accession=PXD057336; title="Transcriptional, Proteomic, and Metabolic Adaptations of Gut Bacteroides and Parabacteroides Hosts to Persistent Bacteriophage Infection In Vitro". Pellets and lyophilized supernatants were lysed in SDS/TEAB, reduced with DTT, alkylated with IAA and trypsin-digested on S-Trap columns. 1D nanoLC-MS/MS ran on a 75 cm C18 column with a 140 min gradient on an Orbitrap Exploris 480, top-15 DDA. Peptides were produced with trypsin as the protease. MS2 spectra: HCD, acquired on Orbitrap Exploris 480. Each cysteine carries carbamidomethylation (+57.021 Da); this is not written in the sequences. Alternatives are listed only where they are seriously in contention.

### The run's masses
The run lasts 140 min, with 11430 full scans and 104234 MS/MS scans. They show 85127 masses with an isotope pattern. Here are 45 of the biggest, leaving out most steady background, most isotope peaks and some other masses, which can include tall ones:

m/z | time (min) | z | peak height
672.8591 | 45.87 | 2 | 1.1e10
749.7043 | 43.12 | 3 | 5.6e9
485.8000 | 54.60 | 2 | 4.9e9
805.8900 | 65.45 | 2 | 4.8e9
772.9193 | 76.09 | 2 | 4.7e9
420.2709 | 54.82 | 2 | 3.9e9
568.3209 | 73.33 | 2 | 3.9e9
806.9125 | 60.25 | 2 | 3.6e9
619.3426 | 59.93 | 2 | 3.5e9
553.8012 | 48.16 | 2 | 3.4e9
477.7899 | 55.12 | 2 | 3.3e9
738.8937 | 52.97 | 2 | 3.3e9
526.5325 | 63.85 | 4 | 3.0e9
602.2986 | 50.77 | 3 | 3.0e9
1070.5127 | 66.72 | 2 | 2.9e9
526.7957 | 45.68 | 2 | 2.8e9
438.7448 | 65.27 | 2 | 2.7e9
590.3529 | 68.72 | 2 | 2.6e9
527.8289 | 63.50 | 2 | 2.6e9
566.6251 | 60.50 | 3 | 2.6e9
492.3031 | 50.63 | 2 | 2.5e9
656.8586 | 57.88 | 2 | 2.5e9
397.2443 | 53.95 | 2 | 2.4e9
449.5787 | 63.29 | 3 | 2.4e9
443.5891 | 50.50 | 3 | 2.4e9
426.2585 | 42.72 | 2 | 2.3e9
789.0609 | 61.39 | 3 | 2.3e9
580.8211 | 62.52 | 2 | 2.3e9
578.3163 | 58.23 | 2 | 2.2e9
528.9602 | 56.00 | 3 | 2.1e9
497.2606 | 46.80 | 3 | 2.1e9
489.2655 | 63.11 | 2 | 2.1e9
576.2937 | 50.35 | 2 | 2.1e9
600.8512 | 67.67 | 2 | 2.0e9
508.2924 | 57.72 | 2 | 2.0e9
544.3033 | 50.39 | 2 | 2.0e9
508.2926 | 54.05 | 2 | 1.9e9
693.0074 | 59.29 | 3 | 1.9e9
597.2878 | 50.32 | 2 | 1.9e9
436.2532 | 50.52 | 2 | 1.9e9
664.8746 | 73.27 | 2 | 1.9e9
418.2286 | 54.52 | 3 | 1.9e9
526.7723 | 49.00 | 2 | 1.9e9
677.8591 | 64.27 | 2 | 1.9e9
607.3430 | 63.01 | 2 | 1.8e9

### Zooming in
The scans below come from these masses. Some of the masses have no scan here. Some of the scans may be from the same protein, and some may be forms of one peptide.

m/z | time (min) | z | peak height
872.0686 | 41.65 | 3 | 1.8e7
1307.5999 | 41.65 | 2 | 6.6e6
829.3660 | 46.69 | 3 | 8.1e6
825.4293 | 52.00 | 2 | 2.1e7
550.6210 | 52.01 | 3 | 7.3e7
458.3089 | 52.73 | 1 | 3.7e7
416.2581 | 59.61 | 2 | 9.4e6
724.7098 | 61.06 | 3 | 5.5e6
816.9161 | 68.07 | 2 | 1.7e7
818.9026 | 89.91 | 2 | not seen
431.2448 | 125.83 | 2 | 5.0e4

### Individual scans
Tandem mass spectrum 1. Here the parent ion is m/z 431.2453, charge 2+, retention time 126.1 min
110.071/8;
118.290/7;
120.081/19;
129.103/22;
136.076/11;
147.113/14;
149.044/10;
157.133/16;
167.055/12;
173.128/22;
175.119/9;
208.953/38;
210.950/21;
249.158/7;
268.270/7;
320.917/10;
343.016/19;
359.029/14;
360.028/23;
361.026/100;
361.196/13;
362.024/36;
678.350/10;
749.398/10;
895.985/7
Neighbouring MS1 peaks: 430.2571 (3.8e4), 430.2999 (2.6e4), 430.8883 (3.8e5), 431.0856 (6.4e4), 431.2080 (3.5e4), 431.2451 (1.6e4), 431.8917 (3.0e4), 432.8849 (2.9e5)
Candidates: no peptide assigned

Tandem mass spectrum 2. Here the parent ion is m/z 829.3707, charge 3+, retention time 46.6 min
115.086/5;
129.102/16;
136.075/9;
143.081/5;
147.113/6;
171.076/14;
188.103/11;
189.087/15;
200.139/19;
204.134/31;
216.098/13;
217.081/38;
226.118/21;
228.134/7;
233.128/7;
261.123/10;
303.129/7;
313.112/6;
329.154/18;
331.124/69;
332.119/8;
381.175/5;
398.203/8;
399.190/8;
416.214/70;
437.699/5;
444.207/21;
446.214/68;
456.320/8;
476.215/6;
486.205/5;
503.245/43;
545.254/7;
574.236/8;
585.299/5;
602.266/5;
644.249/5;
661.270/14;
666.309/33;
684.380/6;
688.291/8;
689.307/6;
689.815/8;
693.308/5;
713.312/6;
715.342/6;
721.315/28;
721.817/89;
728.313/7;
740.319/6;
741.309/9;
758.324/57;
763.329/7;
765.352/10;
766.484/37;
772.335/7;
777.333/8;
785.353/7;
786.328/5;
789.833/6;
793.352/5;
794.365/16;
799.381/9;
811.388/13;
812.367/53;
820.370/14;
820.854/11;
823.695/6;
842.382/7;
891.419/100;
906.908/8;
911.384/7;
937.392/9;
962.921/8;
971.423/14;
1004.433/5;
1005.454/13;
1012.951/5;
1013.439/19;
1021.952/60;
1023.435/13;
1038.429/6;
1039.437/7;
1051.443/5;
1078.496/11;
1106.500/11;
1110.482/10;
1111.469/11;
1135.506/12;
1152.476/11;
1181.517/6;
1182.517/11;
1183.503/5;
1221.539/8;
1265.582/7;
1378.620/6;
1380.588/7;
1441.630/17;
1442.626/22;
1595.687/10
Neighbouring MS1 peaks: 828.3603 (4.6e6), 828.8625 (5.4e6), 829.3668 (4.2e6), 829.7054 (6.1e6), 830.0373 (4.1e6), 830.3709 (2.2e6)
Candidates:
* TDNITEENKGYDTNPQYSPDGK	99%
Source protein: Dipeptidyl-peptidase 5 (DWX27_00875, A0A3E4KRT0, Bacteroides intestinalis)
What each peak is: y1-H2O = 129.102 | imm(Y) = 136.075 | y1 = 147.113 | int TN-CO = 188.103 | a2 = 189.087 | int NI-CO = 200.139 | y2 = 204.134 | int TN = 216.098 | b2 = 217.081 | int PQ = 226.118 | int NI = 228.134 | a3 = 303.129 | b3-H2O = 313.112 | b3 = 331.124 | y4-H2O = 398.203 | y4-NH3 = 399.190 | y4 = 416.214 | y8-NH3^2 = 437.699 | b4 = 444.207 | y8^2 = 446.214 | int PQYS = 476.215 | y5 = 503.245 | b5 = 545.254 | y11-H2O^2 = 602.266 | y6 = 666.309 | int PQYSPD = 688.291 | y13^2 = 721.315 | y7-NH3 = 777.333 | y14^2 = 785.353 | b14-NH3^2 = 789.833 | y7 = 794.365 | precursor-NH3^3 = 823.695 | y15^2 = 842.382 | y8 = 891.419 | y16^2 = 906.908 | y17-NH3^2 = 962.921 | y17^2 = 971.423 | y9 = 1005.454 | y18-H2O^2 = 1012.951 | y18-NH3^2 = 1013.439 | y18^2 = 1021.952 | y19^2 = 1078.496 | y10 = 1106.500 | y20^2 = 1135.506 | y11 = 1221.539 | b12 = 1380.588 | y13 = 1441.630 | y13 M+1 = 1442.626 | b14 = 1595.687

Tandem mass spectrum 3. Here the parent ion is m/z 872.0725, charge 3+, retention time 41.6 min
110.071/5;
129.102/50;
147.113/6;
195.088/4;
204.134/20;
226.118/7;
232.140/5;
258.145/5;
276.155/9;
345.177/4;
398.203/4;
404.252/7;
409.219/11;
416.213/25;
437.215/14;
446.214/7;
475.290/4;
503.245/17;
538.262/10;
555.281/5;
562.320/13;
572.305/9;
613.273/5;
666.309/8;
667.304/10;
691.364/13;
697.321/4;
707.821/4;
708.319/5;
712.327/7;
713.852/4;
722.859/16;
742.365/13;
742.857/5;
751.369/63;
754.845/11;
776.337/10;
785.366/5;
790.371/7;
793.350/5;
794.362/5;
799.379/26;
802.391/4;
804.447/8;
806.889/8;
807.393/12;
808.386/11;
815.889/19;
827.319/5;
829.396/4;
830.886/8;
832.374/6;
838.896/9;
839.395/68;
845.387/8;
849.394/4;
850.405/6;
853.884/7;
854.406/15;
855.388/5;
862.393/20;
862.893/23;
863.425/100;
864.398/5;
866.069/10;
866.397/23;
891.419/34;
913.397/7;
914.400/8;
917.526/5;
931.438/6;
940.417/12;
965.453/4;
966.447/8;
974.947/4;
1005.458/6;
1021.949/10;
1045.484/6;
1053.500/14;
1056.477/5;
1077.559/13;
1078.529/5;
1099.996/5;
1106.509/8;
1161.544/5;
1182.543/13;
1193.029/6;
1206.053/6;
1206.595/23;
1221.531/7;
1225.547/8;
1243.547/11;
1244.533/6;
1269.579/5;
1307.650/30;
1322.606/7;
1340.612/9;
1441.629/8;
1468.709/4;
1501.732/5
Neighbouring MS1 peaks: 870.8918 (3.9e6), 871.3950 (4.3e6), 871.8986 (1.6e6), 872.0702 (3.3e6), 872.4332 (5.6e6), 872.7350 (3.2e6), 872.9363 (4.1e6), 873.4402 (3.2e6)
Against scan 2, this peptide measures about 128.11 Da heavier. Shared peaks include scan 2's y8, y8^2, y9, y10, y11, y13, y14^2 and y18^2. Shifted by that mass: that scan's b2 to 345.177 (b3 here), b4 to 572.305 (b5 here).
Candidates:
* KTDNITEENKGYDTNPQYSPDGK	99%
Source protein: Dipeptidyl-peptidase 5 (DWX27_00875, A0A3E4KRT0, Bacteroides intestinalis)
What each peak is: y1-H2O = 129.102 | y1 = 147.113 | y2 = 204.134 | b3 = 345.177 | y4-H2O = 398.203 | y4 = 416.213 | y8-H2O^2 = 437.215 | y8^2 = 446.214 | y5 = 503.245 | b5-NH3 = 555.281 | b5 = 572.305 | y6 = 666.309 | b13^2 = 754.845 | y14^2 = 785.366 | y7 = 794.362 | b7 = 802.391 | b15-NH3^2 = 853.884 | b15^2 = 862.393 | b15^2 M+1 = 862.893 | precursor-H2O^3 = 866.069 | precursor-NH3^3 = 866.397 | y8 = 891.419 | b8-NH3 = 914.400 | b8 = 931.438 | b17-NH3^2 = 966.447 | b17^2 = 974.947 | y9 = 1005.458 | y18^2 = 1021.949 | b9 = 1045.484 | b18^2 = 1056.477 | b19^2 = 1099.996 | y10 = 1106.509 | y21^2 = 1193.029 | y11 = 1221.531 | b22-H2O^2 = 1225.547 | y22^2 = 1243.547 | y13 = 1441.629
Likely interfering peptide: IEGHTECLIESAKEK (2+, m/z 872.43): y2 = 276.155 | y3 = 404.252 | y4 = 475.290 | b5 = 538.262 | y5 = 562.320 | b6 = 667.304 | y6 = 691.364 | y7 = 804.447 | y8 = 917.526 | b8 = 940.417 | b9 = 1053.500 | y9 = 1077.559 | b10 = 1182.543 | y10 = 1206.595 | b11 = 1269.579 | y11 = 1307.650 | b12 = 1340.612 | b13 = 1468.709 | y13 = 1501.732

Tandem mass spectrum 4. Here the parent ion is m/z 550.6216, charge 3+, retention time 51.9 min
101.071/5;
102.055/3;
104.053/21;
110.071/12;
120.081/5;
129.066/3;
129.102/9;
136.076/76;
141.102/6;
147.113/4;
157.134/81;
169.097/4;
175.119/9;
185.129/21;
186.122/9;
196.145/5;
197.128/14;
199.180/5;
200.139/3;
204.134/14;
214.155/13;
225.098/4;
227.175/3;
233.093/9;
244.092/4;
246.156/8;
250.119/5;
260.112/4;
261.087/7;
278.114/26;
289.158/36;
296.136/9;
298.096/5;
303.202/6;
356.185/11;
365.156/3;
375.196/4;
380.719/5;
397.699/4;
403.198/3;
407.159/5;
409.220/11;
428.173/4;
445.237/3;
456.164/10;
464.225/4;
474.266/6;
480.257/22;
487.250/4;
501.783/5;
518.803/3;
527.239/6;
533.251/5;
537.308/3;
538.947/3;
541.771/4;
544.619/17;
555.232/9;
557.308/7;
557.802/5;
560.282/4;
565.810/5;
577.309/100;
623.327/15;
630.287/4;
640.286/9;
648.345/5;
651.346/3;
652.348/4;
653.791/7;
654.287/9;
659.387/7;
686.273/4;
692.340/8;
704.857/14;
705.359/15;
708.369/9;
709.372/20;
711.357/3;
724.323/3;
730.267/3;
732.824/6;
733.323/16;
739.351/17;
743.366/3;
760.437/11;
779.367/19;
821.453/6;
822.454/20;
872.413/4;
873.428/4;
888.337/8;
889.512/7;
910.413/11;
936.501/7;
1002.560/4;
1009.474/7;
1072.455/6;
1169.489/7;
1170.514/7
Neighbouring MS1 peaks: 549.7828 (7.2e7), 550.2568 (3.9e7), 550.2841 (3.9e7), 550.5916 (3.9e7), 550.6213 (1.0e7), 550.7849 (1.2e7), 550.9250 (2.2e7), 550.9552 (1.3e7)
Candidates:
* QIYDQLETGKVEAR	99%
Source protein: Dipeptidyl-peptidase 5 (DWX27_00875, A0A3E4KRT0, Bacteroides intestinalis)
What each peak is: a1 = 101.071 | imm(E) = 102.055 | imm(Y) = 136.076 | y1 = 175.119 | a2 = 214.155 | y2 = 246.156 | y3 = 375.196 | y7^2 = 380.719 | int YDQ = 407.159 | y8^2 = 445.237 | y4 = 474.266 | y9^2 = 501.783 | precursor-H2O^3 = 544.619 | y10^2 = 565.810 | y11^2 = 623.327 | b5-H2O = 630.287 | y6 = 659.387 | y12^2 = 704.857 | y12^2 M+1 = 705.359 | b6-H2O = 743.366 | y7 = 760.437 | b7-H2O = 872.413 | y9 = 1002.560
Likely interfering peptide: AIASHCVMSDPASFR (3+, m/z 550.26): b2 = 185.129 | y3 = 409.220 | b5 = 480.257 | y5 = 577.309 | b6 = 640.286 | y6 = 692.340 | b7 = 739.351 | y7 = 779.367 | y8 = 910.413 | y9 = 1009.474 | b10 = 1072.455

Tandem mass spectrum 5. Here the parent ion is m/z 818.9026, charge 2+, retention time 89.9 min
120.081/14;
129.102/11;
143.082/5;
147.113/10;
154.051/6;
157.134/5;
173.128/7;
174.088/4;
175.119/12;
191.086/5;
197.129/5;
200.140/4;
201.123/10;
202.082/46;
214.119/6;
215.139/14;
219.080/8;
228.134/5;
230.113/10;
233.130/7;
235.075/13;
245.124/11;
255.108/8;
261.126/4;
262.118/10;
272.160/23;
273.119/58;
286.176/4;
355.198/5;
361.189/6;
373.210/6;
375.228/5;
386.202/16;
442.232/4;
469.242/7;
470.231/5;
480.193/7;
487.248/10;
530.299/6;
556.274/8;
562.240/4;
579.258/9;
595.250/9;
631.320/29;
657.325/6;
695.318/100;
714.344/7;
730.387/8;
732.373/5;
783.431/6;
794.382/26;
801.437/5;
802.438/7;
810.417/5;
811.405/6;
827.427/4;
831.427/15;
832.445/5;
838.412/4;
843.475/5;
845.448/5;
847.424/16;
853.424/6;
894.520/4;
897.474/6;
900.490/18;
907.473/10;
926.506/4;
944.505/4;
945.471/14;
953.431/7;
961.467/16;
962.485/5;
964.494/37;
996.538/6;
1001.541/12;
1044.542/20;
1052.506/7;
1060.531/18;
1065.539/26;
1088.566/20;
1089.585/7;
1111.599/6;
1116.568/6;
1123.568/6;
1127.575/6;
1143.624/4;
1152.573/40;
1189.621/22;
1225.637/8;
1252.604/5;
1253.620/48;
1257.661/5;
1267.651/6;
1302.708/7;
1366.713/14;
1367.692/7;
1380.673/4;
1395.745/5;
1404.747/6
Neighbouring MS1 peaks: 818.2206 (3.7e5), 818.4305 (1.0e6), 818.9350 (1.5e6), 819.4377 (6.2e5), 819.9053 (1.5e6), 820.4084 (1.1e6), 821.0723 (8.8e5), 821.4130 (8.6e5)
Candidates: none found

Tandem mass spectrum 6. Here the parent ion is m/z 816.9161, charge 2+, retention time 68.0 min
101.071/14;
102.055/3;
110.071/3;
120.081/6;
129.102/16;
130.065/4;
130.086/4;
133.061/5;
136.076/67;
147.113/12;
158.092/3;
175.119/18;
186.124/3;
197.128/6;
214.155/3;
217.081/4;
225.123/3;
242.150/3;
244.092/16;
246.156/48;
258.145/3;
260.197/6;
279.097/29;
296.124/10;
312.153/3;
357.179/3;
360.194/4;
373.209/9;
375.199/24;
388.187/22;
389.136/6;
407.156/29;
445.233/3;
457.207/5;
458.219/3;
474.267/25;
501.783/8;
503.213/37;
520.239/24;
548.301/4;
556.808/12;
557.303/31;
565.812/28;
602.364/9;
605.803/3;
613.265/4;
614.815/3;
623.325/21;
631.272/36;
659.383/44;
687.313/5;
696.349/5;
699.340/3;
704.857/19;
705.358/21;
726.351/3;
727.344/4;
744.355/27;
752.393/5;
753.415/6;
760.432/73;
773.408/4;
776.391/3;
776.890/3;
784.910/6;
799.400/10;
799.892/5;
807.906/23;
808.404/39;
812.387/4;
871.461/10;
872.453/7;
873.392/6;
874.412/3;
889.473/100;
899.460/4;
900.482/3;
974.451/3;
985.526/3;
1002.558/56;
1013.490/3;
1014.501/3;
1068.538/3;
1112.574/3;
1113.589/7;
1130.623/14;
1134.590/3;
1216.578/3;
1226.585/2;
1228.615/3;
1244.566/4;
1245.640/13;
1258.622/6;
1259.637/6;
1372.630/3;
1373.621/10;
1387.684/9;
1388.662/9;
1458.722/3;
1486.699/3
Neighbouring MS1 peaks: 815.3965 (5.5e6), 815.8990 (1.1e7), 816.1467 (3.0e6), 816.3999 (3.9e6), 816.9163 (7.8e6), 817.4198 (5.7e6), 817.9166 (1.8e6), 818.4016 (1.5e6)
Compared with scan 4, this peptide measures about 17.03 Da lighter. Recurring here: scan 4's y4, y6, y7, y9, y9^2, y10^2, y11^2 and y12^2.
Candidates:
* [Gln->pyro-Glu]-QIYDQLETGKVEAR	99%
Source protein: Dipeptidyl-peptidase 5 (DWX27_00875, A0A3E4KRT0, Bacteroides intestinalis)
What each peak is: imm(Q) = 101.071 | imm(E) = 102.055 | imm(Y) = 136.076 | y1-NH3 = 158.092 | y1 = 175.119 | int GK = 186.124 | a2 = 197.128 | int QL-CO = 214.155 | b2 = 225.123 | int QL = 242.150 | int DQ = 244.092 | y2 = 246.156 | int YD = 279.097 | int DQL = 357.179 | a3 = 360.194 | y3 = 375.199 | b3 = 388.187 | int YDQ = 407.156 | y4 = 474.267 | y9^2 = 501.783 | b4 = 503.213 | int IYDQ = 520.239 | y10-H2O^2 = 556.808 | y10-NH3^2 = 557.303 | y10^2 = 565.812 | y5 = 602.364 | b5-H2O = 613.265 | y11-NH3^2 = 614.815 | y11^2 = 623.325 | b5 = 631.272 | y6 = 659.383 | y12-NH3^2 = 696.349 | y12^2 = 704.857 | y12^2 M+1 = 705.358 | b6-H2O = 726.351 | b6 = 744.355 | y13-H2O^2 = 752.393 | y7 = 760.432 | precursor-H2O^2 = 807.906 | precursor-NH3^2 = 808.404 | y8-H2O = 871.461 | y8-NH3 = 872.453 | b7 = 873.392 | y8 = 889.473 | b8 = 974.451 | y9-NH3 = 985.526 | y9 = 1002.558 | y10-NH3 = 1113.589 | y10 = 1130.623 | y11-NH3 = 1228.615 | y11 = 1245.640 | b11 = 1258.622 | b12 = 1387.684 | b13 = 1458.722

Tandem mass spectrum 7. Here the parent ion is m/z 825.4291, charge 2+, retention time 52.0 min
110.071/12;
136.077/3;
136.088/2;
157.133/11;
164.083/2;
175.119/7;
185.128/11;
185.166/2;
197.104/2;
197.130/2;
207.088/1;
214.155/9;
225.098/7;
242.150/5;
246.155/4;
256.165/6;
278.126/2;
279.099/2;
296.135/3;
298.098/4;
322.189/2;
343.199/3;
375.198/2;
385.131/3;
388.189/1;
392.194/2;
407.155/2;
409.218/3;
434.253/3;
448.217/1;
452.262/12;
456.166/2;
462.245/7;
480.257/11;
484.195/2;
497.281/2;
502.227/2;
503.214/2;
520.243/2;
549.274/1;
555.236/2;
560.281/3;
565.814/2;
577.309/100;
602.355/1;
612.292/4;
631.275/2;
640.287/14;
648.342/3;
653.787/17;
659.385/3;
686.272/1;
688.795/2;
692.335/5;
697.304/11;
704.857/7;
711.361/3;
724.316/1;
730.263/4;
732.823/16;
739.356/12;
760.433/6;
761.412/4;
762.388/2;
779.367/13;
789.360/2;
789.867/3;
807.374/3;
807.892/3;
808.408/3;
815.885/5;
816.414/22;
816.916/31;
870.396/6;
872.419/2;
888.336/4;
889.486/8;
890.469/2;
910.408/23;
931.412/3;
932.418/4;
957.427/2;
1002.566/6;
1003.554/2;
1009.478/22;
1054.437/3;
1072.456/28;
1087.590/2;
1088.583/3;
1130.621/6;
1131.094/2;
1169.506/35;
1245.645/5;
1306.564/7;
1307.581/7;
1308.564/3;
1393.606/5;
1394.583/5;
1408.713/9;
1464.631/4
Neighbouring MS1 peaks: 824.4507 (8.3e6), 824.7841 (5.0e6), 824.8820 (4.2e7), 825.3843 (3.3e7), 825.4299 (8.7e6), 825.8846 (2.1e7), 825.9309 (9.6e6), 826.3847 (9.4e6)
The same neutral mass as scan 4, in a different charge state and at about the same time. Shared peaks include that scan's y1, y2, y3, y6, y7, y9, y10^2 and y12^2.
Candidates:
* QIYDQLETGKVEAR	99%
Source protein: Dipeptidyl-peptidase 5 (DWX27_00875, A0A3E4KRT0, Bacteroides intestinalis)
What each peak is: imm(Y) = 136.077 | y1 = 175.119 | a2 = 214.155 | b2 = 242.150 | y2 = 246.155 | y3 = 375.198 | b3-NH3 = 388.189 | int YDQ = 407.155 | b4-H2O = 502.227 | b4-NH3 = 503.214 | b4 = 520.243 | y10^2 = 565.814 | y5 = 602.355 | b5-NH3 = 631.275 | y6 = 659.385 | y12^2 = 704.857 | y7 = 760.433 | y13^2 = 761.412 | precursor-H2O^2 = 816.414 | precursor-NH3^2 = 816.916 | b7-H2O = 872.419 | y8 = 889.486 | y9 = 1002.566 | y10 = 1130.621 | y11 = 1245.645 | y12 = 1408.713
Likely interfering peptide: AIASHCVMSDPASFR (2+, m/z 824.88): b2 = 185.128 | b3 = 256.165 | y2 = 322.189 | b4 = 343.199 | y3 = 409.218 | b5 = 480.257 | y5 = 577.309 | b6 = 640.287 | y6 = 692.335 | b7 = 739.356 | y7 = 779.367 | b8 = 870.396 | y8 = 910.408 | b9 = 957.427 | y9 = 1009.478 | b10 = 1072.456 | b11 = 1169.506 | y11 = 1306.564 | y12 = 1393.606 | y13 = 1464.631

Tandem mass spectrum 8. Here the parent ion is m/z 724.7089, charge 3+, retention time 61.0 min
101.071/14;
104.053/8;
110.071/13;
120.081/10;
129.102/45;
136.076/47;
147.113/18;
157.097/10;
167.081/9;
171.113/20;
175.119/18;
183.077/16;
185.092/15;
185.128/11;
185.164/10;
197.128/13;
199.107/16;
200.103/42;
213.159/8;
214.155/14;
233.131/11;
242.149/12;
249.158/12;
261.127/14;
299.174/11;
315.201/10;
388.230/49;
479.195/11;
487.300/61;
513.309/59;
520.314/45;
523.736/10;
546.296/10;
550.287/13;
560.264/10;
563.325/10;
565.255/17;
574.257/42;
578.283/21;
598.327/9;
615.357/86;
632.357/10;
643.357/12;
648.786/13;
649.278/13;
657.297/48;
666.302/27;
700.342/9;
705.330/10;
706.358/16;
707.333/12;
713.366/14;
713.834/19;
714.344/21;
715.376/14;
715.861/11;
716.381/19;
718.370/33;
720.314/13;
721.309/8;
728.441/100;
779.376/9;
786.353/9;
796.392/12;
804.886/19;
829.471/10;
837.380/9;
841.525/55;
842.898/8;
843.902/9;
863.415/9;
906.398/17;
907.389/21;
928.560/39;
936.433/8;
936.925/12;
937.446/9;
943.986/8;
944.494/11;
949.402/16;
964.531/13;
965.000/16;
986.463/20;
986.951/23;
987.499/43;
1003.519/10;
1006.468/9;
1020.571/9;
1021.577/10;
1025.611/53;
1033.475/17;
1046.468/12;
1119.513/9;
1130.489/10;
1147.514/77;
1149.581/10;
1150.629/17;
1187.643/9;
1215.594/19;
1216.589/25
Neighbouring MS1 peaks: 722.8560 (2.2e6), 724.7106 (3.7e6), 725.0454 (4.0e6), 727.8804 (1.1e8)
Candidates:
* TPSNFRGEGSNPSLLQVGGVR	99%
Source protein: LruC domain-containing protein (DWW10_15940, A0A412Y2D3, Bacteroides intestinalis)
What each peak is: imm(Q) = 101.071 | imm(F) = 120.081 | int VG-CO = 129.102 | int VG = 157.097 | int PS-H2O = 167.081 | a2 = 171.113 | y1 = 175.119 | int PS = 185.092 | b2 = 199.107 | int LQ-CO = 214.155 | int LQ = 242.149 | y4 = 388.230 | y5 = 487.300 | y10^2 = 513.309 | b11-H2O^2 = 565.255 | b11^2 = 574.257 | y6-NH3 = 598.327 | y6 = 615.357 | b13-H2O^2 = 657.297 | b13^2 = 666.302 | b14-H2O^2 = 713.834 | y7 = 728.441 | y8 = 841.525 | y9 = 928.560 | y18^2 = 943.986 | y18^2 M+1 = 944.494 | y19^2 = 987.499 | y10 = 1025.611 | b10 = 1033.475 | a11 = 1119.513 | b11-NH3 = 1130.489 | b11 = 1147.514

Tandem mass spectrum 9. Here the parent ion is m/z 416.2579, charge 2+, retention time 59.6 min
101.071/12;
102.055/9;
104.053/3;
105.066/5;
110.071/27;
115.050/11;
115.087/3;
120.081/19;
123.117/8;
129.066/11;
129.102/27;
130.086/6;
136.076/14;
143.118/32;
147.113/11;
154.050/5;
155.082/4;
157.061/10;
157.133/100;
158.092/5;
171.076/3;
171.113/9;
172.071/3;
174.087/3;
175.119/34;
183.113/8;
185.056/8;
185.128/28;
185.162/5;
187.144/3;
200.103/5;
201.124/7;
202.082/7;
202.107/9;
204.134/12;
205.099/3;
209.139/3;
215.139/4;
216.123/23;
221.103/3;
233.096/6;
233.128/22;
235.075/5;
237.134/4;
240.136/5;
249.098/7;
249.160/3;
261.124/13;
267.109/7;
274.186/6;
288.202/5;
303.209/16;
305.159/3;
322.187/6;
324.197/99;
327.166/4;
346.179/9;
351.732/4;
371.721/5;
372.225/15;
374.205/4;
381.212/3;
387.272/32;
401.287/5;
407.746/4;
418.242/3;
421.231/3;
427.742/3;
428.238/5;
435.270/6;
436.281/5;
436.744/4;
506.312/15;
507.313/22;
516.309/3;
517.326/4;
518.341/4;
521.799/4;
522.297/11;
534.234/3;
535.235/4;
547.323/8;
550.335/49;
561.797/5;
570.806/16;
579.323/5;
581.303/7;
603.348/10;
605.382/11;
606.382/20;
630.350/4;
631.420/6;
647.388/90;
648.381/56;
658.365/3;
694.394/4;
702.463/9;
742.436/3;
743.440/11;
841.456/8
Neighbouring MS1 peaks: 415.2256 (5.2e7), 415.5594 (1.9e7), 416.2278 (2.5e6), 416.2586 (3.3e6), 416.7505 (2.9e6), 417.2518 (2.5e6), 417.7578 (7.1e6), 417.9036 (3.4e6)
Candidates:
* AIPYIVR	80%
* another sequence or form	20%
Source protein: DNA-binding protein (EAJ06_20240, A0A4Q5H751, Bacteroides intestinalis), if the peptide is right
What each peak is: imm(Y) = 136.076 | a2 = 157.133 | y1-NH3 = 158.092 | y1 = 175.119 | b2 = 185.128 | int PY-CO = 233.128 | int PY = 261.124 | y2 = 274.186 | y5^2 = 324.197 | y6-NH3^2 = 372.225 | int IPY = 374.205 | y3 = 387.272 | precursor-NH3^2 = 407.746 | y4 = 550.335 | y5 = 647.388 | y6-NH3 = 743.440

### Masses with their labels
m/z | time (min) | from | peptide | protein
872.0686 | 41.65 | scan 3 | KTDNITEENKGYDTNPQYSPDGK | Dipeptidyl-peptidase 5 (A0A3E4KRT0)
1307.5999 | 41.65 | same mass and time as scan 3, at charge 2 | KTDNITEENKGYDTNPQYSPDGK | Dipeptidyl-peptidase 5 (A0A3E4KRT0)
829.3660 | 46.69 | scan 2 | TDNITEENKGYDTNPQYSPDGK | Dipeptidyl-peptidase 5 (A0A3E4KRT0)
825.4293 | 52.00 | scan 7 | QIYDQLETGKVEAR | Dipeptidyl-peptidase 5 (A0A3E4KRT0)
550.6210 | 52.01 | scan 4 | QIYDQLETGKVEAR | Dipeptidyl-peptidase 5 (A0A3E4KRT0)
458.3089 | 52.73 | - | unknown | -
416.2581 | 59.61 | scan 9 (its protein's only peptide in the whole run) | AIPYIVR (uncertain) | DNA-binding protein (A0A4Q5H751), if the peptide is right (rests on one peptide)
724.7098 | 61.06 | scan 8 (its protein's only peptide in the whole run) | TPSNFRGEGSNPSLLQVGGVR | LruC domain-containing protein (A0A412Y2D3) (rests on one peptide)
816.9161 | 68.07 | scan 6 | [Gln->pyro-Glu]-QIYDQLETGKVEAR | Dipeptidyl-peptidase 5 (A0A3E4KRT0)
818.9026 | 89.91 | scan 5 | unknown | -
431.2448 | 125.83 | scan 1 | unknown | -

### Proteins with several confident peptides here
- Scans 2, 3, 4, 6 and 7: 3 peptides of Dipeptidyl-peptidase 5 (DWX27_00875, A0A3E4KRT0, Bacteroides intestinalis). These scans cover residues 279-301 and 433-446 of its 702 residues.